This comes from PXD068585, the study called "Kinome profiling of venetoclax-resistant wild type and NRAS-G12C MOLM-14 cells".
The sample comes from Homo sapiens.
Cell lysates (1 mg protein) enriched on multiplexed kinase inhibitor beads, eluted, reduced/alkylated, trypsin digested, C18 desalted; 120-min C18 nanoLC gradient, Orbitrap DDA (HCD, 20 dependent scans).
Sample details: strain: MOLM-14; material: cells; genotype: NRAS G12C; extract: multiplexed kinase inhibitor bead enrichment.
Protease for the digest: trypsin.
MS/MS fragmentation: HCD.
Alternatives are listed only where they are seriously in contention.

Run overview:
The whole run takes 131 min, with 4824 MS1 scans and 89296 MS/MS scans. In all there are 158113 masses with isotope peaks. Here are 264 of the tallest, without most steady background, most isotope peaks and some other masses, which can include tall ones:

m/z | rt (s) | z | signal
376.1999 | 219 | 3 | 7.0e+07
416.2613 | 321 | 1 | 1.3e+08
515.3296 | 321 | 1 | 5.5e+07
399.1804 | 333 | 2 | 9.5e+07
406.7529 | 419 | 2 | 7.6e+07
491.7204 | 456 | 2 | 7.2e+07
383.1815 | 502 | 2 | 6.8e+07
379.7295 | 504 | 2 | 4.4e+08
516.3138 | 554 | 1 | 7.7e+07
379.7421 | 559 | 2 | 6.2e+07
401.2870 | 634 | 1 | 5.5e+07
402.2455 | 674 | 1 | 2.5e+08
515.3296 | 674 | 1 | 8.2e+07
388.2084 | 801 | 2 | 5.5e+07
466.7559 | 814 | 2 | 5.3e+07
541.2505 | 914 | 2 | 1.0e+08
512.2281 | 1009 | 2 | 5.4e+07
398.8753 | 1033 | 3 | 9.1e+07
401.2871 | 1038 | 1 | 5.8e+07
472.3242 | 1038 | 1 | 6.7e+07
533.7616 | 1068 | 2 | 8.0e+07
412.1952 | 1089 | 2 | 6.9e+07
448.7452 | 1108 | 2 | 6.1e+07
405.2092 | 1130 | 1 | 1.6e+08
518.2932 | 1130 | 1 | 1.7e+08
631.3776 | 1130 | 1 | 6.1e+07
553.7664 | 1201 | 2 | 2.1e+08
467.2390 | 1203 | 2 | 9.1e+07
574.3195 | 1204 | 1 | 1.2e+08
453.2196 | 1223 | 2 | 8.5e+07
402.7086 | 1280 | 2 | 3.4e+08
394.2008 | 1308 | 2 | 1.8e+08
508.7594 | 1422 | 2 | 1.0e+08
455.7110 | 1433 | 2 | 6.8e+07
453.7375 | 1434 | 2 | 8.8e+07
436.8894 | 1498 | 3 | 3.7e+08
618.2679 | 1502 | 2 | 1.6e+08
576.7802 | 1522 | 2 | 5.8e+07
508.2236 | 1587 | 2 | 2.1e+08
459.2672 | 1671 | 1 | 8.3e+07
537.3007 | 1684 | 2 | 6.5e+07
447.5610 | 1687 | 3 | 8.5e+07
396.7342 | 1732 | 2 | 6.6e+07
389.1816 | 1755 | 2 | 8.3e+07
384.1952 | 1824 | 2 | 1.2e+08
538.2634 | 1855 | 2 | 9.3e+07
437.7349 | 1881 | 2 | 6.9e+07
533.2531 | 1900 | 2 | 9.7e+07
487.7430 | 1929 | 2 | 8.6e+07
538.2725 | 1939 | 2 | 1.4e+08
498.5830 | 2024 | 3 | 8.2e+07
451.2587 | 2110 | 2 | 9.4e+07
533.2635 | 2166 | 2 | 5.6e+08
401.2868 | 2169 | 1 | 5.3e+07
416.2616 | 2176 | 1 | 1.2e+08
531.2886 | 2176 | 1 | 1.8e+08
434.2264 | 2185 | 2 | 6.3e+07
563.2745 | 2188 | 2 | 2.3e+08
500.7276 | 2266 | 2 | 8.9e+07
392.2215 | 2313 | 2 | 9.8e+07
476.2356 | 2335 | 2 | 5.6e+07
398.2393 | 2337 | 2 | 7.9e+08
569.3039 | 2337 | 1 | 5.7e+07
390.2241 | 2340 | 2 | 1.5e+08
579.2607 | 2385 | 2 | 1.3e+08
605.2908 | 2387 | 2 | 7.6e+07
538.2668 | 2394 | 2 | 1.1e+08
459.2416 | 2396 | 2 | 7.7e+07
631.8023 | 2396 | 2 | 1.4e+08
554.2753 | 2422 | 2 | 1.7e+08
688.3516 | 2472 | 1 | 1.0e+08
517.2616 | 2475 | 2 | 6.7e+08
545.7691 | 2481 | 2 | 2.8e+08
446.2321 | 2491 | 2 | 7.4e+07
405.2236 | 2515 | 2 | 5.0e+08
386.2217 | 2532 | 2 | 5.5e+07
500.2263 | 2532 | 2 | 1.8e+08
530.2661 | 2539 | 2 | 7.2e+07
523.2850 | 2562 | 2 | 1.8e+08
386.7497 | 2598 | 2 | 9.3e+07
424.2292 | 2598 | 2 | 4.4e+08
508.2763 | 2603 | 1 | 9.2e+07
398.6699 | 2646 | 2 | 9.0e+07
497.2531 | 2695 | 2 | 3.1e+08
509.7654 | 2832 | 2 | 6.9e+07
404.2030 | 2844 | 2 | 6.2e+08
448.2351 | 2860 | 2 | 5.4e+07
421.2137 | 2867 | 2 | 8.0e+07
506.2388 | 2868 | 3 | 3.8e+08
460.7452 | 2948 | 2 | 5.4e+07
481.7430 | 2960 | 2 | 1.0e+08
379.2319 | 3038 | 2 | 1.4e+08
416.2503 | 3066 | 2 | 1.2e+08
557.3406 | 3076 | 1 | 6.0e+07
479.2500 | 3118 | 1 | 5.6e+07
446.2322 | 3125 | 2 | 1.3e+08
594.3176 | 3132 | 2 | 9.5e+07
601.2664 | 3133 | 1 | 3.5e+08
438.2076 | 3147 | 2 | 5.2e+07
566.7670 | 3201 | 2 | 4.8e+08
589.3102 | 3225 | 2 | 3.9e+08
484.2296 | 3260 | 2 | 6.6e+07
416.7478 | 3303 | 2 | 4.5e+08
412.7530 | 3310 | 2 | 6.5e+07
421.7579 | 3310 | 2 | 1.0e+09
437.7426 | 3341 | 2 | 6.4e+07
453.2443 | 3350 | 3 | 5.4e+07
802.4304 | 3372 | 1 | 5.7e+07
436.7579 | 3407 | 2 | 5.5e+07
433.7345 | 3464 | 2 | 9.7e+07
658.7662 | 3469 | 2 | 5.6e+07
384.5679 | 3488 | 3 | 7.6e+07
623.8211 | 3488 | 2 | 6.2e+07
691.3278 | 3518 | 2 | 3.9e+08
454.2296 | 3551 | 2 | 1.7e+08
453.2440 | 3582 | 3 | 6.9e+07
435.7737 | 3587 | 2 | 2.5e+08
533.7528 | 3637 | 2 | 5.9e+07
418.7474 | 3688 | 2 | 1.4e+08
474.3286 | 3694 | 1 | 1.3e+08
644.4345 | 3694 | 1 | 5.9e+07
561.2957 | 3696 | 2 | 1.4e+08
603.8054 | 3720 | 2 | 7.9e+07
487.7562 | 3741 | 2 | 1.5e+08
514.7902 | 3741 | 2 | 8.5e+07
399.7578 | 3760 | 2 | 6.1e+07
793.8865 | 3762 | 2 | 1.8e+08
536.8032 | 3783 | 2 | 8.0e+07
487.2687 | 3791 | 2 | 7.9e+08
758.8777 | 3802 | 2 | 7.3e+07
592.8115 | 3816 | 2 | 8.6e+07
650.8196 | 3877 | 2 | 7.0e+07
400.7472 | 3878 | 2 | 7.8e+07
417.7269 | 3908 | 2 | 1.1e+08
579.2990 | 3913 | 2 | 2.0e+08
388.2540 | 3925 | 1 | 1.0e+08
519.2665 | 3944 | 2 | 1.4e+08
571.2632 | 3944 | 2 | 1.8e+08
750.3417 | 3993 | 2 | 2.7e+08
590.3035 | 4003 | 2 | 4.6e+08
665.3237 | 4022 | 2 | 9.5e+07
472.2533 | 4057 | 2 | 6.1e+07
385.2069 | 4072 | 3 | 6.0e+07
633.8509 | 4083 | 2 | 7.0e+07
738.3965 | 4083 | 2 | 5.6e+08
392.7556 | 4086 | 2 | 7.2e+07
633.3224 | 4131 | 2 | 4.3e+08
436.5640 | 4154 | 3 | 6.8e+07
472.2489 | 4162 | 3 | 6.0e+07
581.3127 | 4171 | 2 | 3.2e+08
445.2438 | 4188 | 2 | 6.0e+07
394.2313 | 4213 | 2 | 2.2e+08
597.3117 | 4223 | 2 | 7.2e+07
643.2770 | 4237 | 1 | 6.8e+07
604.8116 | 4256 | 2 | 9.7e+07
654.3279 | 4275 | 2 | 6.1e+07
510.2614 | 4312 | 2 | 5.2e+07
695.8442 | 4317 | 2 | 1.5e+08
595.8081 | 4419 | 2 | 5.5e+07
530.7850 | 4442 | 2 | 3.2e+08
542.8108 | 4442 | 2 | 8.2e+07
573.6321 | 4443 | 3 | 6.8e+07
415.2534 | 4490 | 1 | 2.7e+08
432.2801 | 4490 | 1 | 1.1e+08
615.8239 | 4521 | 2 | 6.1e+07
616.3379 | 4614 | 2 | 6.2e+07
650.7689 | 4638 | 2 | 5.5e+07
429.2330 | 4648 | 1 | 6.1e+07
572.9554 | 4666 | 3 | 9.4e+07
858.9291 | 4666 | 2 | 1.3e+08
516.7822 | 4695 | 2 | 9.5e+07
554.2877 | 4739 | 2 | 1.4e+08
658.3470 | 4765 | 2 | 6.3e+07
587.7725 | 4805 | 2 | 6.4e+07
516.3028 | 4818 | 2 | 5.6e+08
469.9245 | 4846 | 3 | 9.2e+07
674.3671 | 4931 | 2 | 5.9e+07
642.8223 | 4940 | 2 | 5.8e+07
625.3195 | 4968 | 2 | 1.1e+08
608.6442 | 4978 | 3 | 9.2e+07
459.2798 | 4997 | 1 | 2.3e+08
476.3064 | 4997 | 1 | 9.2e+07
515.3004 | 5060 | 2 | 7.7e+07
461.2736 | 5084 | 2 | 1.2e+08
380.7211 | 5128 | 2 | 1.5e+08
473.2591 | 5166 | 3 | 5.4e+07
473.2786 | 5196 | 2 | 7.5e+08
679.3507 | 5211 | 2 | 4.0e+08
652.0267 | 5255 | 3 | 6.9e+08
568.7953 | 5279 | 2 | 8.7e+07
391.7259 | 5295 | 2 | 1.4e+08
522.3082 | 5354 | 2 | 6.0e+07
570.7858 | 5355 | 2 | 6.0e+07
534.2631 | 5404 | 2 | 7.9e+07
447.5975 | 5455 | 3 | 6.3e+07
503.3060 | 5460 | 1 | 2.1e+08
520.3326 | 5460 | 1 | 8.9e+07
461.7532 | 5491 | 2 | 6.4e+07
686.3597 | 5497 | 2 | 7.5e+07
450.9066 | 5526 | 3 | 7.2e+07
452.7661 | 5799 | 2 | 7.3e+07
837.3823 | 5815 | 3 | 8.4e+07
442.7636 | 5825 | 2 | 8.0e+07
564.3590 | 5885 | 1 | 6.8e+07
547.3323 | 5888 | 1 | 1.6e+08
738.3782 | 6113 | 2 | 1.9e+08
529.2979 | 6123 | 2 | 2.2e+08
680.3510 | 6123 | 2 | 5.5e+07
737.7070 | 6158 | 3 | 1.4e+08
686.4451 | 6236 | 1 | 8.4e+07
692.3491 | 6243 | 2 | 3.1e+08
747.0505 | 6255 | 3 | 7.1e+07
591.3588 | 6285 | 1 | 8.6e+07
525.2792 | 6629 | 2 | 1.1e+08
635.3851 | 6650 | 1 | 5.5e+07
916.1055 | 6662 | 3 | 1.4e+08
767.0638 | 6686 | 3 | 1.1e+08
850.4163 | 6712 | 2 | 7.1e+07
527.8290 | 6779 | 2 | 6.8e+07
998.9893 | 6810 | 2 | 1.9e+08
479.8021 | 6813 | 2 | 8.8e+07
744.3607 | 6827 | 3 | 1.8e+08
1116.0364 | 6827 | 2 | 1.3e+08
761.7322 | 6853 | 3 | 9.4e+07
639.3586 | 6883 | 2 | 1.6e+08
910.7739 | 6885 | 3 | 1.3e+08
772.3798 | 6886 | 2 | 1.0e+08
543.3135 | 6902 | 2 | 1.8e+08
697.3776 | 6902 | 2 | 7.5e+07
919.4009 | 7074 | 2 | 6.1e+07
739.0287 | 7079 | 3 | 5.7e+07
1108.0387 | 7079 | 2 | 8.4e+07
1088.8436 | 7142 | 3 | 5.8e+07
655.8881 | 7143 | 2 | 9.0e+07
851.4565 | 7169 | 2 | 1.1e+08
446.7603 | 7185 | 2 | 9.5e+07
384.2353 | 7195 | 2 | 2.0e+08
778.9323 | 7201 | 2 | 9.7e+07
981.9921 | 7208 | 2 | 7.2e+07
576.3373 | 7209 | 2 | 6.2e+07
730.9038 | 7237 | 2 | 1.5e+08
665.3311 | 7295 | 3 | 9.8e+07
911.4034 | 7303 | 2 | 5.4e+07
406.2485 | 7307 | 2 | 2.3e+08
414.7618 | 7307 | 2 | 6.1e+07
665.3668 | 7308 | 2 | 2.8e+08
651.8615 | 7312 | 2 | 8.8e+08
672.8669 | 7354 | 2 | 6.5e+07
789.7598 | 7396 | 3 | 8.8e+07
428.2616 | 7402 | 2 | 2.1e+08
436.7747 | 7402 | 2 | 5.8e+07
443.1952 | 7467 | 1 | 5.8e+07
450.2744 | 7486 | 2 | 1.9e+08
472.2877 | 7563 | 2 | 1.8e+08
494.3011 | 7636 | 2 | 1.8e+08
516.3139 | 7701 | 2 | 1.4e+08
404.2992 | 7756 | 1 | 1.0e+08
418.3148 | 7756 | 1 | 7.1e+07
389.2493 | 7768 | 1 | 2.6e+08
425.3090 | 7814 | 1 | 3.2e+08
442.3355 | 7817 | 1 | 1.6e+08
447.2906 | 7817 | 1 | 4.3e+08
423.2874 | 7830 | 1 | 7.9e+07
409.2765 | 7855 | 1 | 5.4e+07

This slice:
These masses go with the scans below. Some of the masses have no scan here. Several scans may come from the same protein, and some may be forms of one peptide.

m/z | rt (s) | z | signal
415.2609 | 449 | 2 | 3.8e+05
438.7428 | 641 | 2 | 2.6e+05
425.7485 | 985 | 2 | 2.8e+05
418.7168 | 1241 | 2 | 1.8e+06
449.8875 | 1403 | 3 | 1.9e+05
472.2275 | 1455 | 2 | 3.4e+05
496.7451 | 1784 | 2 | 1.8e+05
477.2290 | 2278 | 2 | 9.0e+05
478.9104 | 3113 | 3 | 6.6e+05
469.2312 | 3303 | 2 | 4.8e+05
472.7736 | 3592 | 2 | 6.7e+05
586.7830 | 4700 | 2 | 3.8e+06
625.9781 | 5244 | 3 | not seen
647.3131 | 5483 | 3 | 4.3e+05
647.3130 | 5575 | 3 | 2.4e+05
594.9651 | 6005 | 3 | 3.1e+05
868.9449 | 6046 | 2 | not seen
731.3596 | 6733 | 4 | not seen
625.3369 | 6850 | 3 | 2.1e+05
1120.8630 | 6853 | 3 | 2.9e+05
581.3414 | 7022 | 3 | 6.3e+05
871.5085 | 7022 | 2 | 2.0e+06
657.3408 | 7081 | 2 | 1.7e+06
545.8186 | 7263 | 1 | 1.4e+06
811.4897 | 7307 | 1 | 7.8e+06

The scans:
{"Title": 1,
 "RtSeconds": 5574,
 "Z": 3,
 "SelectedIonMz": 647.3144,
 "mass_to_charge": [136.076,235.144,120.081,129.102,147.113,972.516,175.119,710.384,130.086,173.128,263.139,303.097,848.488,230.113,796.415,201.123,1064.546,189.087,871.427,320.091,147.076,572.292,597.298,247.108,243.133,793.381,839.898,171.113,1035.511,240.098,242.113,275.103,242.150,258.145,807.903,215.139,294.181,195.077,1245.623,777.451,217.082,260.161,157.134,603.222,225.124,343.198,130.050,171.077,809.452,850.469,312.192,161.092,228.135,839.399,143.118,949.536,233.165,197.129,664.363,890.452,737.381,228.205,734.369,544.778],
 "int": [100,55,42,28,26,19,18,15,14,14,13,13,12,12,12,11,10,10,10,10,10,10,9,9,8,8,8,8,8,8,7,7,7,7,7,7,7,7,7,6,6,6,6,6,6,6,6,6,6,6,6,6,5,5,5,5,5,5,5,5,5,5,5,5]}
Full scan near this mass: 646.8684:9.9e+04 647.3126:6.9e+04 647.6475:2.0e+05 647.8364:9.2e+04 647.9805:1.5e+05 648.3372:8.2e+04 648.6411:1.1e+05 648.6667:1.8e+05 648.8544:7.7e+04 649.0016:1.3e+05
Peaks accounted for: y1-H2O 129.102; y1-NH3 130.086; imm. Y 136.076; y1 147.113; a2 235.144; y2-H2O 258.145; b2 263.139; internal-GDM[Oxidation] 320.091; y7 734.369; y15^2 839.399; y15^2 M+1 839.898; y8 871.427; y11 1245.623
Possible sequences:
#1 YVGDM[Oxidation]LAW[Trp->Kynurenin]LHQATASEK (prob. 40%)
#2 something unlisted (prob. 60%)
Source protein: Conserved oligomeric Golgi complex subunit 6 (COG6, Q9Y2V7), if the peptide is right

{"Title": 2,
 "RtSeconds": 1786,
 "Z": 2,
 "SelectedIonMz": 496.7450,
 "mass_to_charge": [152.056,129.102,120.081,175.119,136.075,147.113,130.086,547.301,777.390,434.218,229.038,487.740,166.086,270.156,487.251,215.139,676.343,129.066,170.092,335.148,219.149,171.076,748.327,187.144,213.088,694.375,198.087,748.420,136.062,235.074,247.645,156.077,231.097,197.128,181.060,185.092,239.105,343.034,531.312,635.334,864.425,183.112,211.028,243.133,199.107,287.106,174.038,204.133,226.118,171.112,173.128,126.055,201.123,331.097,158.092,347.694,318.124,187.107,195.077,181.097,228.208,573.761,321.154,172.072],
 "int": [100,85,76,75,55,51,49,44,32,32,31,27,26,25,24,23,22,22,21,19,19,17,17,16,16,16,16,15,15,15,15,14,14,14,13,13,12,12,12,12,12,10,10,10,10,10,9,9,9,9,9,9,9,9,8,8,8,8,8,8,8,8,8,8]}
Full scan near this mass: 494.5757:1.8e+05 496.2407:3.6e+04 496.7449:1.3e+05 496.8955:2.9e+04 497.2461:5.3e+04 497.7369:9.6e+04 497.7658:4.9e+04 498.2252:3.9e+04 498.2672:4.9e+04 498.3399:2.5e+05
Peaks accounted for: y1-NH3 158.092; y1 175.119; b2-H2O 198.087; y2-NH3 318.124; y2 335.148; y3 434.218; precursor-H2O^2 487.740; y4 547.301; y5 676.343; y6 777.390; y7 864.425
Possible sequences:
#1 QSTELVC[Carbamidomethyl]R (prob. 99%)
Source protein: Conserved oligomeric Golgi complex subunit 6 (COG6, Q9Y2V7)

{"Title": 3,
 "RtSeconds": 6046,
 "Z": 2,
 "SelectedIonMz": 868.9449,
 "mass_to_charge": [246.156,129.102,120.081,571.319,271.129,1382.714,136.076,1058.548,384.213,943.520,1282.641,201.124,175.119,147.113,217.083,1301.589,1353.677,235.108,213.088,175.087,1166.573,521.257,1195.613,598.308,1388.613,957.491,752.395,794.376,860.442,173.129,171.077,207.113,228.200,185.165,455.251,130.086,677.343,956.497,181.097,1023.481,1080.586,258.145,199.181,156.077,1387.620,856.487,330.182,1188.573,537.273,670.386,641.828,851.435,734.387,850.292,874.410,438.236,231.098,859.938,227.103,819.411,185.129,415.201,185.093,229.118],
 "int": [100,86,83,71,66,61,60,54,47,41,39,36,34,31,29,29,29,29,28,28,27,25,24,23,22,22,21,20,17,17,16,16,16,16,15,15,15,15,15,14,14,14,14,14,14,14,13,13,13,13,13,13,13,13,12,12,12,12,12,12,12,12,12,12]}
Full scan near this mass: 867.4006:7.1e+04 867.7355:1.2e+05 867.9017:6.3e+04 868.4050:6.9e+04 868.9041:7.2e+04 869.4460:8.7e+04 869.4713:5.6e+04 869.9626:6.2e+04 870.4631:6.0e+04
Peaks accounted for: y1 175.119; internal-LA 185.129; internal-LD-CO 201.124; internal-LD 229.118; y2 246.156; b2 271.129; b3 384.213; b4 455.251; y5 571.319; y11^2 598.308; y12^2 641.828; y6 670.386; y13^2 677.343; y8 856.487; precursor-H2O^2 859.938; precursor-H2O^2 M+1 860.442; y9 943.520; y10 1058.548; b11 1166.573; y11 1195.613; y12 1282.641; y13 1353.677
Possible sequences:
#1 [Acetyl]-EVLASHDSSVVPLDAR (prob. 85%)
#2 something unlisted (prob. 15%)
Source protein: Conserved oligomeric Golgi complex subunit 6 (COG6, Q9Y2V7)

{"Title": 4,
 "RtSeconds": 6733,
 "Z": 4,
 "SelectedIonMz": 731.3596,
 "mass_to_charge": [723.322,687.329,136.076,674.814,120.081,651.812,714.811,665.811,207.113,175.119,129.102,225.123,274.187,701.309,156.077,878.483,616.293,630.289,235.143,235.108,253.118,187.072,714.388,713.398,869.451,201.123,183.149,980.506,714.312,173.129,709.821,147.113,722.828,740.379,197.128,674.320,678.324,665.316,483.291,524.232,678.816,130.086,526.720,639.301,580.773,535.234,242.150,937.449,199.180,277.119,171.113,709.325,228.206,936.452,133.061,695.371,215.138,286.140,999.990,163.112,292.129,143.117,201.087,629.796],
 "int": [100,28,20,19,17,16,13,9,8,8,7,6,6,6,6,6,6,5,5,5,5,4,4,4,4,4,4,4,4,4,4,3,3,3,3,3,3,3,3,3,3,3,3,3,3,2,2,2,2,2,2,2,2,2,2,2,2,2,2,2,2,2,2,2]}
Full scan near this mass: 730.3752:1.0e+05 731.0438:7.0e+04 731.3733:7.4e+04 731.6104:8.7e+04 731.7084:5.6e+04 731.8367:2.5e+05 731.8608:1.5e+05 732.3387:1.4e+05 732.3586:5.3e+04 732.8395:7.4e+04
Peaks accounted for: imm. Y 136.076; y1 175.119; a2 207.113; b2 235.108; b3 292.129; y14^2 869.451; y7 878.483; y16^2 999.990
Possible sequences:
#1 AYGEVYAAVM[Oxidation]NPINEYKDPENILHR (prob. 90%)
Source protein: Conserved oligomeric Golgi complex subunit 6 (COG6, Q9Y2V7)

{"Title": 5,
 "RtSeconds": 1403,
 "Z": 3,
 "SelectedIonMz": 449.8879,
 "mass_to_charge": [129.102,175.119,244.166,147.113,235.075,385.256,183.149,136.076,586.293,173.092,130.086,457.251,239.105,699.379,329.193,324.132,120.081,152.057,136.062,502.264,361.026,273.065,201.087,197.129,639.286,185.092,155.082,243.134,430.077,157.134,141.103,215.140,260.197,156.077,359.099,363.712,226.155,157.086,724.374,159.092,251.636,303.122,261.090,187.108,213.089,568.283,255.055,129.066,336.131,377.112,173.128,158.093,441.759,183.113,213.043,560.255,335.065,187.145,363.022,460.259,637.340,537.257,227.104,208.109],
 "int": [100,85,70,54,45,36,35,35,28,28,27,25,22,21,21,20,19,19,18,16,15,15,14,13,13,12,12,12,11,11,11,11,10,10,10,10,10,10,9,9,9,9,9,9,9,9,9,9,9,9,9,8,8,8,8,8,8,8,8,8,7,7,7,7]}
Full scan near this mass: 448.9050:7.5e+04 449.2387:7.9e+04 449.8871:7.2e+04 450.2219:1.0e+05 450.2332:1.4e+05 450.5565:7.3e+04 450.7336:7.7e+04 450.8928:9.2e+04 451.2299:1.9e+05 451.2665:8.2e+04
Peaks accounted for: y1-NH3 158.093; y1 175.119; a2 183.149; y3 385.256; y9-H2O^2 560.255; y5 637.340; y6 724.374
Possible sequences:
#1 PIEM[Oxidation]HSHDPLR (prob. 40%)
#2 something unlisted (prob. 60%)
Source protein: Conserved oligomeric Golgi complex subunit 6 (COG6, Q9Y2V7), if the peptide is right

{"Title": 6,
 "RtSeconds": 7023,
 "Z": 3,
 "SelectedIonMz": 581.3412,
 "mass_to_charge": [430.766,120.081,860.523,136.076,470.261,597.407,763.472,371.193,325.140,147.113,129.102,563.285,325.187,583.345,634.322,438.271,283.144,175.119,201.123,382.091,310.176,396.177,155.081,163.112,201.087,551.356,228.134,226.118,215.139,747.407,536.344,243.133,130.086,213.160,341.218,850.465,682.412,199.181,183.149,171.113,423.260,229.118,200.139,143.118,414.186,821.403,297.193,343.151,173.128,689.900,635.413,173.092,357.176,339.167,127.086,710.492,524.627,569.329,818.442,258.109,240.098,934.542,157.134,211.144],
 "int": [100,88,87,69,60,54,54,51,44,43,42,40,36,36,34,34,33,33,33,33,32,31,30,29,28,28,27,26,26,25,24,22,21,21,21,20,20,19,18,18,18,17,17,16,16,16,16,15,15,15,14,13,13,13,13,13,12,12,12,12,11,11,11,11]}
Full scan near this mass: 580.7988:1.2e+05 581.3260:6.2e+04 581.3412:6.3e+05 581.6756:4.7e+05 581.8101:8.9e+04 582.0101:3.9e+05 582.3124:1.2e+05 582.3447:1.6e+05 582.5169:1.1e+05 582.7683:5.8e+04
Peaks accounted for: y1-H2O 129.102; y1-NH3 130.086; imm. Y 136.076; y1 147.113; a2 215.139; internal-PGA 226.118; internal-GAV 228.134; b2 243.133; y2 310.176; internal-PGAV 325.187; internal-EQV-H2O 339.167; internal-QVI 341.218; internal-EQV 357.176; b3 371.193; y3 423.260; y8^2 430.766; internal-PGAVL 438.271; b4 470.261; y4 536.344; internal-PGAVLL 551.356; b5 583.345; y5 635.413; b6 682.412; y7 763.472; y8 860.523
Possible sequences:
#1 IEQVIVAEPGAVLLYK (prob. 99%)
Source protein: Conserved oligomeric Golgi complex subunit 6 (COG6, Q9Y2V7)

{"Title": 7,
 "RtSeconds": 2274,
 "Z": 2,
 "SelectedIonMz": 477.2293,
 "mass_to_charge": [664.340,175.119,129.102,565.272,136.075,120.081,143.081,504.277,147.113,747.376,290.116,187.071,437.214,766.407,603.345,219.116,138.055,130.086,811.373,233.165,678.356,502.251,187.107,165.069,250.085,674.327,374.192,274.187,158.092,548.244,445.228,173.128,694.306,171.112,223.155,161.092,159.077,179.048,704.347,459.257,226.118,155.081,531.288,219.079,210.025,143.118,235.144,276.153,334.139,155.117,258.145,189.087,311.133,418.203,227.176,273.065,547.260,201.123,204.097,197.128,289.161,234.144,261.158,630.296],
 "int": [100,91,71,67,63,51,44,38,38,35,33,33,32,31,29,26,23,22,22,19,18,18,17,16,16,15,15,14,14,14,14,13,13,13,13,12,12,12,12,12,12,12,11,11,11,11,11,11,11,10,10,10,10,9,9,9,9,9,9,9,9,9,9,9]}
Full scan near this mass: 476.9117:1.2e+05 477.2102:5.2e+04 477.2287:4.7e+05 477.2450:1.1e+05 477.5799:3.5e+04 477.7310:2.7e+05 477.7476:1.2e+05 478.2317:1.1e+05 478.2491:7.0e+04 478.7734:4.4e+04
Peaks accounted for: imm. F 120.081; b2 143.081; y1-NH3 158.092; y1 175.119; b3-CH4SO 226.118; b3 290.116; y3 437.214; precursor-CH4SO^2 445.228; y4-H2O 547.260; y4-NH3 548.244; y4 565.272; y5 664.340; y6-CH4SO 747.376; y6 811.373
Possible sequences:
#1 AAM[Oxidation]VQFDR (prob. 99%)
Source protein: Conserved oligomeric Golgi complex subunit 6 (COG6, Q9Y2V7)

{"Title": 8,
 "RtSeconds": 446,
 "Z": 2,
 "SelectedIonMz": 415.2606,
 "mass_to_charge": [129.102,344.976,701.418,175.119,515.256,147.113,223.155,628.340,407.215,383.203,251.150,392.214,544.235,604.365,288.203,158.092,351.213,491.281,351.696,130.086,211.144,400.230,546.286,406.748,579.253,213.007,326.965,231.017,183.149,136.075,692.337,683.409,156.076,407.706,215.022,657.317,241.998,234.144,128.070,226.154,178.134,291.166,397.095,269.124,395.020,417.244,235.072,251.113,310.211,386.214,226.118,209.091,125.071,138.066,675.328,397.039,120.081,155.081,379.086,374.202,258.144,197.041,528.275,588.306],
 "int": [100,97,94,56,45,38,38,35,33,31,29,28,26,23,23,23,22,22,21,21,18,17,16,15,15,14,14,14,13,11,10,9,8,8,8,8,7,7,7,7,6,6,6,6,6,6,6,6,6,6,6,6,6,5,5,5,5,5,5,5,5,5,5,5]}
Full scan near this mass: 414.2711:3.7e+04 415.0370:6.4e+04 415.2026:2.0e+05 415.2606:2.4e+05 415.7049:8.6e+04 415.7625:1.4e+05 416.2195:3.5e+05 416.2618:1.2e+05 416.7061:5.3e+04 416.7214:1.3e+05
Peaks accounted for: y1-H2O 129.102; y1-NH3 130.086; y1 147.113; b4-NH3^2 211.144; b2 226.154; y2 234.144; internal-VTG 258.144; y3 291.166; internal-PLV 310.211; y7^2 351.213; y4-H2O 374.202; y4 392.214; precursor-NH3^2 406.748; y5 491.281; y6 604.365; b7 683.409; y7 701.418
Possible sequences:
#1 KPLVTGSK (prob. 99%)
Source protein: Conserved oligomeric Golgi complex subunit 2 (COG2, Q14746)

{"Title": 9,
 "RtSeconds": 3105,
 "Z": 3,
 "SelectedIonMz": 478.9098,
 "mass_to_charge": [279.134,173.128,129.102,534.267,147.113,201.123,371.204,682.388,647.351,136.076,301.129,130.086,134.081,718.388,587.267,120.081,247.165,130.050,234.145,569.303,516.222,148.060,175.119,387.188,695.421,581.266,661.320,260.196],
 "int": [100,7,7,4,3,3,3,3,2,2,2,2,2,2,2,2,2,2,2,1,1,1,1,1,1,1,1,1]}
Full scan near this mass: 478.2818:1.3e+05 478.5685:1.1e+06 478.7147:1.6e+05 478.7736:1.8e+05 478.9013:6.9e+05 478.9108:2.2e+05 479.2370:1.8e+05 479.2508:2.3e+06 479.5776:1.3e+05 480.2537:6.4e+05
Peaks accounted for: y1-H2O 129.102; y1-NH3 130.086; y1 147.113; a2 201.123; y2 260.196; y11^2 661.320
Possible sequences:
#1 LDNDKEM[Oxidation]LEALK (prob. 90%)
Source protein: Conserved oligomeric Golgi complex subunit 6 (COG6, Q9Y2V7)

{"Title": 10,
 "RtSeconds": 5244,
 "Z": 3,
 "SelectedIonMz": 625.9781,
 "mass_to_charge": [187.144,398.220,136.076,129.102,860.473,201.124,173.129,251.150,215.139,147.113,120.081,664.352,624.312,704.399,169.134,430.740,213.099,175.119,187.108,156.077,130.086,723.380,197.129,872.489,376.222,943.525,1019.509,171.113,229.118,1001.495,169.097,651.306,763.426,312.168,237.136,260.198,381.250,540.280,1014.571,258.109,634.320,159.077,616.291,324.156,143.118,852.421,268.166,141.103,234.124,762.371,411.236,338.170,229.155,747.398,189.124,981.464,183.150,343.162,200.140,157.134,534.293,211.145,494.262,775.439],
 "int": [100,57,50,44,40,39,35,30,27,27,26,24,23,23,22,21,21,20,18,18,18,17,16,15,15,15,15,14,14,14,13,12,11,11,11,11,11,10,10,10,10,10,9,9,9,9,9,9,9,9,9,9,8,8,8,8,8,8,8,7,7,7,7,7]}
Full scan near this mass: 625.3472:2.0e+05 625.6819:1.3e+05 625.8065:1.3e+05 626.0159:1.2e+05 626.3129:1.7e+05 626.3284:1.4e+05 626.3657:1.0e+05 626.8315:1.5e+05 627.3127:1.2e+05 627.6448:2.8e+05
Peaks accounted for: y1 156.077; y2 213.099; b2 237.136; y3 312.168; y4 411.236; y5 540.280; b6 624.312; y6-NH3 651.306; b7 723.380; b8 852.421; b9 981.464
Possible sequences:
#1 HVTTQGVEENIQEVVGH (prob. 90%)
Source protein: Conserved oligomeric Golgi complex subunit 6 (COG6, Q9Y2V7)

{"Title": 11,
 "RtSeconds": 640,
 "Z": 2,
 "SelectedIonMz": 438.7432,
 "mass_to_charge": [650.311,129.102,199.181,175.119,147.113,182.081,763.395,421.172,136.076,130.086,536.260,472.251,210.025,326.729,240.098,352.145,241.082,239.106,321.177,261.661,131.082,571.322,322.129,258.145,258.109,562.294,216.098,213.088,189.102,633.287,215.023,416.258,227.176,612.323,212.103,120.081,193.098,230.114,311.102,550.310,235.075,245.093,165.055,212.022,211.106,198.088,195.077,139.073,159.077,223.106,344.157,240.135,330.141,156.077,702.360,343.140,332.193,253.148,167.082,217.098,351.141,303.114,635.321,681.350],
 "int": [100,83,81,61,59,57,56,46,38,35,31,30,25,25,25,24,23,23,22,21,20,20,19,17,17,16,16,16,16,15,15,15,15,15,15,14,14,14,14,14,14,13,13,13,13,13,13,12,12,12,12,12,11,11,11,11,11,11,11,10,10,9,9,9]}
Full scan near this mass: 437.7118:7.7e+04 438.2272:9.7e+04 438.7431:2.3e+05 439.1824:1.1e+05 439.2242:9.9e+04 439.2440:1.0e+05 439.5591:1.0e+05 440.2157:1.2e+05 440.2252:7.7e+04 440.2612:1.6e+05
Peaks accounted for: y1-H2O 129.102; y1-NH3 130.086; y1 147.113; a2 199.181; b2 227.176; y3 321.177; internal-NSQ 330.141; y6-NH3 633.287; y6 650.311; y7 763.395
Possible sequences:
#1 ILNSQSSK (prob. 99%)
Source protein: Conserved oligomeric Golgi complex subunit 2 (COG2, Q14746)

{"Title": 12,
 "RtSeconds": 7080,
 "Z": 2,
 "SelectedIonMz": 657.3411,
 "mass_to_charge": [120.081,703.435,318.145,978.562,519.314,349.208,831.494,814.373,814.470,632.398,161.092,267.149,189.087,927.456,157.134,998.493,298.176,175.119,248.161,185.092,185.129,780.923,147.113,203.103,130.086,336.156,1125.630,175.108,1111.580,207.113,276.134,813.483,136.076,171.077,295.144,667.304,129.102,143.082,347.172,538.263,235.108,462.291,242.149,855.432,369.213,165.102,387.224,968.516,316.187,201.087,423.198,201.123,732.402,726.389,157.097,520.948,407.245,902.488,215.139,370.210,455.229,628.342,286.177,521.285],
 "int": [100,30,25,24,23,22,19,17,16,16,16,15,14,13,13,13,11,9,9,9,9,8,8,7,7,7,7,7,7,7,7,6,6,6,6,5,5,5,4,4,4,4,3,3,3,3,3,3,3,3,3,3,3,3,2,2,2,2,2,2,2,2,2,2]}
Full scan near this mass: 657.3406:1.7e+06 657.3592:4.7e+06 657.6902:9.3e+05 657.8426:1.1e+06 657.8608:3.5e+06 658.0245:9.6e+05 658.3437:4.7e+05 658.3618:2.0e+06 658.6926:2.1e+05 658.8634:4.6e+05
Peaks accounted for: imm. F 120.081; a2 175.108; y1 175.119; b2-H2O 185.092; b2 203.103; internal-TLA 286.177; b3-H2O 298.176; b3 316.187; b4-H2O 369.213; b4 387.224; y7-H2O^2 455.229; y4 538.263; y5 667.304; y6 814.373; y7 927.456; y8 998.493; y9 1111.580
Possible sequences:
#1 TTLALFEFTDR (prob. 99%)
Source protein: Conserved oligomeric Golgi complex subunit 6 (COG6, Q9Y2V7)

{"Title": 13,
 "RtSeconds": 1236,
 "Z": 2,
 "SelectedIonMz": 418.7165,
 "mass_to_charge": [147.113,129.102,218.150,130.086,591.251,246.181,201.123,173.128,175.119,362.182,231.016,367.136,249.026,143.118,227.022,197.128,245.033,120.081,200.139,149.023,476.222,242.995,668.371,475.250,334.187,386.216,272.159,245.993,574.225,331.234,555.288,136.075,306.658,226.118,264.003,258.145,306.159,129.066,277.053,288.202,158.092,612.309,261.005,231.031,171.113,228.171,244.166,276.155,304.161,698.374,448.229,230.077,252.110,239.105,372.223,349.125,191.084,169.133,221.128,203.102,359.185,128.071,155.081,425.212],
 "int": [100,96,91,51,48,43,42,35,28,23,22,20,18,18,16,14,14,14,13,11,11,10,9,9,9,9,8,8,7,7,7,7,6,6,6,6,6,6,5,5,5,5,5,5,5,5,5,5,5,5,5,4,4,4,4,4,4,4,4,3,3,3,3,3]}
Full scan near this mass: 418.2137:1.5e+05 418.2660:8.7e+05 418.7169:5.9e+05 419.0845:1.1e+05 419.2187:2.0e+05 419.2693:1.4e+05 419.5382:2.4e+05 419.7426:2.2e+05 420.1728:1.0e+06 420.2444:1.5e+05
Peaks accounted for: y1-H2O 129.102; y1-NH3 130.086; y1 147.113; a2 197.128; y2-H2O 228.171; y2 246.181; y5^2 306.658; a3 334.187; b3 362.182; internal-HND 367.136; a4 448.229; y4 475.250; b4 476.222; b5-NH3 574.225; b5 591.251; y5 612.309
Possible sequences:
#1 [Gln->pyro-Glu]-QIHNDVK (prob. 99%)
Source protein: Conserved oligomeric Golgi complex subunit 6 (COG6, Q9Y2V7)

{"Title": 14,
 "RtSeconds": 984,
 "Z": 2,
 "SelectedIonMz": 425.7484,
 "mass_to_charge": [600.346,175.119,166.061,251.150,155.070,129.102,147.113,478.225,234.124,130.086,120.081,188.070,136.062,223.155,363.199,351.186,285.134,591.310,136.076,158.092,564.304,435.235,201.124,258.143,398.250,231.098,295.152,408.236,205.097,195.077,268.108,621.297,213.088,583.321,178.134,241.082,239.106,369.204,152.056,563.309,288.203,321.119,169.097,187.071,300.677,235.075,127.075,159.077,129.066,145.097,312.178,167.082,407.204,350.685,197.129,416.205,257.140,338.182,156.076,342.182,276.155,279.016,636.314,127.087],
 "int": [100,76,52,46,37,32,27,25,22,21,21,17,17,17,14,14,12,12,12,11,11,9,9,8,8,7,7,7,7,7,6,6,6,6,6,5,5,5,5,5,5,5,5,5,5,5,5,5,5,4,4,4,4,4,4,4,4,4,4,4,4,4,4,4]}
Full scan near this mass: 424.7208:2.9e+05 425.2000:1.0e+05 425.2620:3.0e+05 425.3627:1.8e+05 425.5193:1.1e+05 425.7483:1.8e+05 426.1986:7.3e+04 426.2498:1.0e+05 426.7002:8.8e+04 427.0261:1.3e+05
Peaks accounted for: y1-NH3 158.092; y1 175.119; a2 223.155; b2 251.150; y5^2 300.677; y6^2 369.204; y5-NH3 583.321; y5 600.346
Possible sequences:
#1 IHPLQSR (prob. 65%)
#2 something unlisted (prob. 35%)
Source protein: Phosphoinositide 3-kinase regulatory subunit 4 (PIK3R4, Q99570), if the peptide is right

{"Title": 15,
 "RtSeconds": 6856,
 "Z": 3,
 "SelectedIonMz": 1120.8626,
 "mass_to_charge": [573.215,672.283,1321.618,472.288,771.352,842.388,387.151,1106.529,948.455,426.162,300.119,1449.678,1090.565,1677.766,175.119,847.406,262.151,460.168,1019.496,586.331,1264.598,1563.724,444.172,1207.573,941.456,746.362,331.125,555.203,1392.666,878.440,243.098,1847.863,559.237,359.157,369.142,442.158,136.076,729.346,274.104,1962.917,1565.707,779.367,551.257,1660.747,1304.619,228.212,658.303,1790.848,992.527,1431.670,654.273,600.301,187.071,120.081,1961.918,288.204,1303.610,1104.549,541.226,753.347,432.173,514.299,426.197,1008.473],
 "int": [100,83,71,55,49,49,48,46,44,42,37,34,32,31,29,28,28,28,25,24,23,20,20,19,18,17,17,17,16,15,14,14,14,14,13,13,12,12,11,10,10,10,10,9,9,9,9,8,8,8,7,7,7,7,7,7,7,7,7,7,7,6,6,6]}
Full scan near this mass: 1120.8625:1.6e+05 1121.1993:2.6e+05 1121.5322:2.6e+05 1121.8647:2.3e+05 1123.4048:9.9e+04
Peaks accounted for: y1 175.119; internal-EG 187.071; b2 243.098; y2 262.151; internal-EGS 274.104; b3 300.119; internal-EGSG 331.125; a4 359.157; b4-H2O 369.142; b4 387.151; b5-H2O 426.162; b5 444.172; y4 472.288; b6-H2O 555.203; b6 573.215; y5 586.331; b7-H2O 654.273; b7 672.283; y6 746.362; b8-H2O 753.347; b8 771.352; b9 842.388; y7 847.406; b10 941.456; y8 948.455; y21-NH3^2 1008.473; y9 1019.496; y10 1106.529; y11 1207.573; y12 1264.598; y13-H2O 1303.610; y13-H2O M+1 1304.619; y13 1321.618; y14 1392.666; y15-H2O 1431.670; y15 1449.678; y16 1563.724; y17-NH3 1660.747; y17 1677.766; y18 1790.848; y19 1847.863; y20 1961.918; y20 M+1 1962.917
Possible sequences:
#1 [Acetyl]-AEGSGEVVAVSATGAANGLNNGAGGTSATTC[Carbamidomethyl]NPLSR (prob. 99%)
Source protein: Conserved oligomeric Golgi complex subunit 6 (COG6, Q9Y2V7)

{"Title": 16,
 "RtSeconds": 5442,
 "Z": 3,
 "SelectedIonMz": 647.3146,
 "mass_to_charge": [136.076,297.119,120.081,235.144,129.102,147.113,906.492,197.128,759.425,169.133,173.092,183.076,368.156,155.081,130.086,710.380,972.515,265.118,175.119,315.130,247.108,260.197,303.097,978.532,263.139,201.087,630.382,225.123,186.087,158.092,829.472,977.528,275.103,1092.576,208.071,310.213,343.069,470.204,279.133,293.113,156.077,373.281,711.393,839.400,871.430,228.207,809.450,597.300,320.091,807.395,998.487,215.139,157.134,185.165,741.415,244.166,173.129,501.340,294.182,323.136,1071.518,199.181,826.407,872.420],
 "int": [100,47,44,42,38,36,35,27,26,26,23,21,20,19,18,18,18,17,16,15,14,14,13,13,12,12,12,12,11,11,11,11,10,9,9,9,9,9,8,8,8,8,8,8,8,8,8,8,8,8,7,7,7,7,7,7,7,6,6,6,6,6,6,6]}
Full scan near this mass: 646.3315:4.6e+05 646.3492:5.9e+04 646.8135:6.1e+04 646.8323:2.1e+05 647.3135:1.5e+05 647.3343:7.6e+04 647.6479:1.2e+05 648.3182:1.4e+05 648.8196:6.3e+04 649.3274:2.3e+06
Peaks accounted for: nothing assigned
Possible sequences: unidentified

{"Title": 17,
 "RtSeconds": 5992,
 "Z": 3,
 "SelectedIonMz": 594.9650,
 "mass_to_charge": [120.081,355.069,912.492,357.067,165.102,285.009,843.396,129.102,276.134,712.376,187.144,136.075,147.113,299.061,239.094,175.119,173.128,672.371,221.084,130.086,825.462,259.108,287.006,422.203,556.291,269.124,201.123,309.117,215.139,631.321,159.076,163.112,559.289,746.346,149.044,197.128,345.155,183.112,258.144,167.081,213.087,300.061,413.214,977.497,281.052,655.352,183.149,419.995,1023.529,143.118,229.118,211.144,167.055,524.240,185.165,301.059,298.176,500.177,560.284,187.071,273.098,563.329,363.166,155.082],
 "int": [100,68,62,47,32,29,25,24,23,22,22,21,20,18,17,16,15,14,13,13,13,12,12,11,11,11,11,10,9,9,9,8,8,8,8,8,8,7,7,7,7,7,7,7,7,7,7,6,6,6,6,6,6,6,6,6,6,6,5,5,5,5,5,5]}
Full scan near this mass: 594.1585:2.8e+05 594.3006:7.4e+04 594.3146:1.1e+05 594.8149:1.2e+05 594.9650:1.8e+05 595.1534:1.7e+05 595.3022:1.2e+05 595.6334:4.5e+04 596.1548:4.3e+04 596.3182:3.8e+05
Peaks accounted for: imm. F 120.081; y1-H2O 129.102; y1-NH3 130.086; y1 147.113; a2 183.149; b2 211.144; y2-H2O 258.144; internal-NPG 269.124; b3 298.176; y3 413.214; y7^2 422.203; internal-PSLFN 559.289; y4 560.284; y5 631.321; b6 672.371; y6 746.346; y7 843.396
Possible sequences:
#1 LPSLFNPGNPDAFHEK (prob. 99%)
Source protein: Conserved oligomeric Golgi complex subunit 2 (COG2, Q14746)

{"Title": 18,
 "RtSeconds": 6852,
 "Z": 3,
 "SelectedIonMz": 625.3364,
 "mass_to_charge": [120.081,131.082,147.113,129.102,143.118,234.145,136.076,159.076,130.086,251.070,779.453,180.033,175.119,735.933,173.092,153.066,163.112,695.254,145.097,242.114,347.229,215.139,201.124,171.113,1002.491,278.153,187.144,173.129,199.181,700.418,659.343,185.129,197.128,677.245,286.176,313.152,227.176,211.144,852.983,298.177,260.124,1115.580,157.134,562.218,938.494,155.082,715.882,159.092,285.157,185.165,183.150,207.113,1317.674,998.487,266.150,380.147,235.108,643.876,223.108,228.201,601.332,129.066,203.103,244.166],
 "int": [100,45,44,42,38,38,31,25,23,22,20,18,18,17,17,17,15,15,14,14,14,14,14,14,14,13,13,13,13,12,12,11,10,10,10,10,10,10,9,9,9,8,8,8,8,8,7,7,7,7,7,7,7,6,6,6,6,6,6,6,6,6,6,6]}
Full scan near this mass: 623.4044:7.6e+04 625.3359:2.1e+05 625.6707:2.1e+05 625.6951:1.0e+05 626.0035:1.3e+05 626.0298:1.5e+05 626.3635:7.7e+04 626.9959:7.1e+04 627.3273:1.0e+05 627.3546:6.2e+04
Peaks accounted for: y1-H2O 129.102; y1-NH3 130.086; a2 131.082; y1 147.113; b2 159.076; y2 234.145; b3-H2O 242.114; b3 260.124; internal-TAL 286.176; b4-H2O 313.152; y3 347.229; y11^2 659.343; y12^2 715.882; y8-CH4SO 938.494; y8 1002.491; y9 1115.580; y11 1317.674
Possible sequences:
#1 SATALLTTIEEM[Oxidation]HLLSK (prob. 98%)
Source protein: Conserved oligomeric Golgi complex subunit 6 (COG6, Q9Y2V7)

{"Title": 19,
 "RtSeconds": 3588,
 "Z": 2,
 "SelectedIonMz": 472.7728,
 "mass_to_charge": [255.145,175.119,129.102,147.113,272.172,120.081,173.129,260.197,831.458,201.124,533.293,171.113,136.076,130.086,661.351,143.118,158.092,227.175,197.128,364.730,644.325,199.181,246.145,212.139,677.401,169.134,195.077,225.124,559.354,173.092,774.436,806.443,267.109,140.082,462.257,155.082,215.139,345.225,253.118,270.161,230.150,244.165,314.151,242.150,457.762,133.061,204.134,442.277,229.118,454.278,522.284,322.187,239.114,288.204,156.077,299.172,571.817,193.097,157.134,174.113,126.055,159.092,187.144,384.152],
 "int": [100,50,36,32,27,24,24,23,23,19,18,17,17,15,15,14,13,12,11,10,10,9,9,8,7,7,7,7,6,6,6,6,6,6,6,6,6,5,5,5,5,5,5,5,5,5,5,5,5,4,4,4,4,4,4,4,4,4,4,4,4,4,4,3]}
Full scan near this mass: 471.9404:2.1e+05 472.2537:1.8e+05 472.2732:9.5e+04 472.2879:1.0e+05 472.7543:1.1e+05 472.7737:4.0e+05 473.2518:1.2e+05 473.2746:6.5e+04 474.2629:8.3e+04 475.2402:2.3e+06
Peaks accounted for: y1-H2O 129.102; y1-NH3 130.086; a2 143.118; y1 147.113; b2 171.113; y2 260.197; internal-GLQ 299.172; y4 462.257; y5 533.293; y6-NH3 644.325; y6 661.351; y7 774.436; y8 831.458
Possible sequences:
#1 LGLQASDIK (prob. 99%)
Source protein: Conserved oligomeric Golgi complex subunit 2 (COG2, Q14746)

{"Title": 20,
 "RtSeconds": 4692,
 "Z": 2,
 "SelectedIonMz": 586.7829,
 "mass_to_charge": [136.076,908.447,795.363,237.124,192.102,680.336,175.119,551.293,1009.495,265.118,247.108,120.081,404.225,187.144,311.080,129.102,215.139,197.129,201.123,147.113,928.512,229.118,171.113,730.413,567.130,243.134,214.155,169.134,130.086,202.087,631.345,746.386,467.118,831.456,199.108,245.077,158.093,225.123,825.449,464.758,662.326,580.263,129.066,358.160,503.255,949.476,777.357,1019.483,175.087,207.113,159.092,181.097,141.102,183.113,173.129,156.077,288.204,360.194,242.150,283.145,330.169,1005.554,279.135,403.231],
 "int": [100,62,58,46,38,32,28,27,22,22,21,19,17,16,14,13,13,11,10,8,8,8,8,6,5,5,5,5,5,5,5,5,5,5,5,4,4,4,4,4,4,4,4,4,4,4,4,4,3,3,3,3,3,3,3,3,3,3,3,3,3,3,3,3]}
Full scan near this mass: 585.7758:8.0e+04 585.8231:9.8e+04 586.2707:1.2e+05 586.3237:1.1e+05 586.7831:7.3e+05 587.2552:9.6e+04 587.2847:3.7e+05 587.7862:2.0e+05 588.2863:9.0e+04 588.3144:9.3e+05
Peaks accounted for: imm. F 120.081; imm. Y 136.076; y1-NH3 158.093; y1 175.119; internal-TL-CO 187.144; internal-TL-H2O 197.129; internal-LD-CO 201.123; internal-TL 215.139; internal-LD 229.118; a2 237.124; internal-DE 245.077; b2-H2O 247.108; b2 265.118; internal-TLD 330.169; internal-LDE 358.160; b3-H2O 360.194; y4 404.225; y5 551.293; y6-H2O 662.326; y6 680.336; y7-H2O 777.357; y7 795.363; y8 908.447; y9 1009.495
Possible sequences:
#1 YTLDEFGTAR (prob. 99%)
Source protein: Conserved oligomeric Golgi complex subunit 6 (COG6, Q9Y2V7)

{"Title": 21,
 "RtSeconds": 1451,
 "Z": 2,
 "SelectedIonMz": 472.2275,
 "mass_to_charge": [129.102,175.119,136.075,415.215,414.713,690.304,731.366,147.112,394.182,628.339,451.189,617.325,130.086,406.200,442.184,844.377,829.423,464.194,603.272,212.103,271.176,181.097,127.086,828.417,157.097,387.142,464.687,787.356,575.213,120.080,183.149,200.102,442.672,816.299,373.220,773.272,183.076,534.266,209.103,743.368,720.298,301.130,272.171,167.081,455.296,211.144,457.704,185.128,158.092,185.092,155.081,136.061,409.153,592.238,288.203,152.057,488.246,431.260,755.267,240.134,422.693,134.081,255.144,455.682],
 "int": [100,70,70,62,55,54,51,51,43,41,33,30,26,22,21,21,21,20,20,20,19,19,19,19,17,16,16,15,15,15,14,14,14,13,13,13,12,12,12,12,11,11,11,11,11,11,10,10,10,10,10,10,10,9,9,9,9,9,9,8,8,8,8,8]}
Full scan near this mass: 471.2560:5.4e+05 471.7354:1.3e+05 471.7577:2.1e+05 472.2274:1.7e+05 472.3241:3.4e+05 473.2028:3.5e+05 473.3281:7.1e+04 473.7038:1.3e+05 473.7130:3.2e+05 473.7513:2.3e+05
Peaks accounted for: a2 129.102; b2 157.097; y1-NH3 158.092; y1 175.119; y2-NH3 255.144; y2 272.171; y3 373.220; y7^2 394.182; y8^2 422.693; y4 488.246; y5 603.272; y6 690.304; y7 787.356; y8 844.377
Possible sequences:
#1 VGPSDDTPR (prob. 99%)
Source protein: Phosphoinositide 3-kinase regulatory subunit 4 (PIK3R4, Q99570)
Probable co-eluting peptide: IPNGEANVK/2 at m/z 471.26, with y1 147.112; b2 211.144; y4 431.260; y6 617.325; y7 731.366; y8 828.417

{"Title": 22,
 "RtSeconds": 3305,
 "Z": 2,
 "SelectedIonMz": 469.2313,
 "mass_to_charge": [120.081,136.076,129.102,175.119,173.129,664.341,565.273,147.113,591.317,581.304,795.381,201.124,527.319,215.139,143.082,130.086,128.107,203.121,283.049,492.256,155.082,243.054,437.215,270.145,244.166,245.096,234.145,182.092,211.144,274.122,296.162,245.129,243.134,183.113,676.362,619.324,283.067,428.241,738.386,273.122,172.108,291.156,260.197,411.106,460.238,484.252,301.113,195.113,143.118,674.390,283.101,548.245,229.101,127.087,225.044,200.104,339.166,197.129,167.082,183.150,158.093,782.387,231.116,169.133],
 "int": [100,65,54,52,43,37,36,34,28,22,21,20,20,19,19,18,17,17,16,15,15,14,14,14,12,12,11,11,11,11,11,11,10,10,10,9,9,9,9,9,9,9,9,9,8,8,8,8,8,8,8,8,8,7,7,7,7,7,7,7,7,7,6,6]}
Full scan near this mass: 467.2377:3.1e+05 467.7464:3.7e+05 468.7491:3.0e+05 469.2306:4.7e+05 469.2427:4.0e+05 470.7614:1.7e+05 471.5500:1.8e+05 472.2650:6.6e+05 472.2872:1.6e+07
Relative to scan 7, the neutral mass is about 16.00 Da lighter. Shared peaks include scan 7's b2, y1, y3, y4 and y5. Moved by the same mass: scan 7's b3 to 274.122, y6 to 795.381.
Peaks accounted for: imm. F 120.081; b2 143.082; y1-NH3 158.093; y1 175.119; y2-NH3 273.122; b3 274.122; y3 437.215; y4-NH3 548.245; y4 565.273; y5 664.341; y6 795.381
Possible sequences:
#1 AAMVQFDR (prob. 99%)
Source protein: Conserved oligomeric Golgi complex subunit 6 (COG6, Q9Y2V7)

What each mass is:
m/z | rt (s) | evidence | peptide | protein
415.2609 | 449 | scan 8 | KPLVTGSK | COG2
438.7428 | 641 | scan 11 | ILNSQSSK | COG2
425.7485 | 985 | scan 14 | IHPLQSR (uncertain) | PIK3R4, if the peptide is right
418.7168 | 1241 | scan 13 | [Gln->pyro-Glu]-QIHNDVK | COG6
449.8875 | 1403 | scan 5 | PIEM[Oxidation]HSHDPLR (only a guess) | COG6, if the peptide is right
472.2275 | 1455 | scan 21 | VGPSDDTPR | PIK3R4
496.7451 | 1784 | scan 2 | QSTELVC[Carbamidomethyl]R | COG6
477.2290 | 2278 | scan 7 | AAM[Oxidation]VQFDR | COG6
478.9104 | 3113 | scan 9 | LDNDKEM[Oxidation]LEALK | COG6
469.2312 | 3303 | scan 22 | AAMVQFDR | COG6
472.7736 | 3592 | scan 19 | LGLQASDIK | COG2
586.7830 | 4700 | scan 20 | YTLDEFGTAR | COG6
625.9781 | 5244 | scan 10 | HVTTQGVEENIQEVVGH | COG6
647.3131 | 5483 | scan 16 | unlabelled | -
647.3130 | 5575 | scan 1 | YVGDM[Oxidation]LAW[Trp->Kynurenin]LHQATASEK (only a guess) | COG6, if the peptide is right
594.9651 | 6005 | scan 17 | LPSLFNPGNPDAFHEK | COG2
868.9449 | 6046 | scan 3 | [Acetyl]-EVLASHDSSVVPLDAR | COG6
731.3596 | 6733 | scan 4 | AYGEVYAAVM[Oxidation]NPINEYKDPENILHR | COG6
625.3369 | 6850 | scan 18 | SATALLTTIEEM[Oxidation]HLLSK | COG6
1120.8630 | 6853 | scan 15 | [Acetyl]-AEGSGEVVAVSATGAANGLNNGAGGTSATTC[Carbamidomethyl]NPLSR | COG6
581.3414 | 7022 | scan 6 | IEQVIVAEPGAVLLYK | COG6
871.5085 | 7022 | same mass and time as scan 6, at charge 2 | IEQVIVAEPGAVLLYK | COG6
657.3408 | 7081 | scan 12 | TTLALFEFTDR | COG6
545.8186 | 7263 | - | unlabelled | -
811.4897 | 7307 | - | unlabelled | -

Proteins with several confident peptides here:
- Scans 2, 3, 4, 6, 7, 9, 10, 12, 13, 15, 18, 20 and 22: 12 peptides of Conserved oligomeric Golgi complex subunit 6 (COG6, Q9Y2V7). These scans cover residues 2-37, 47-58, 191-197, 264-273, 332-348, 361-376, 395-411, 451-466, 510-520, 580-587 and 615-647 of its 657 residues. Scans 1 and 5 may belong here too.
- Scans 8, 11, 17 and 19: 4 peptides of Conserved oligomeric Golgi complex subunit 2 (COG2, Q14746). These scans cover residues 146-153, 328-343, 476-483 and 709-717 of its 738 residues.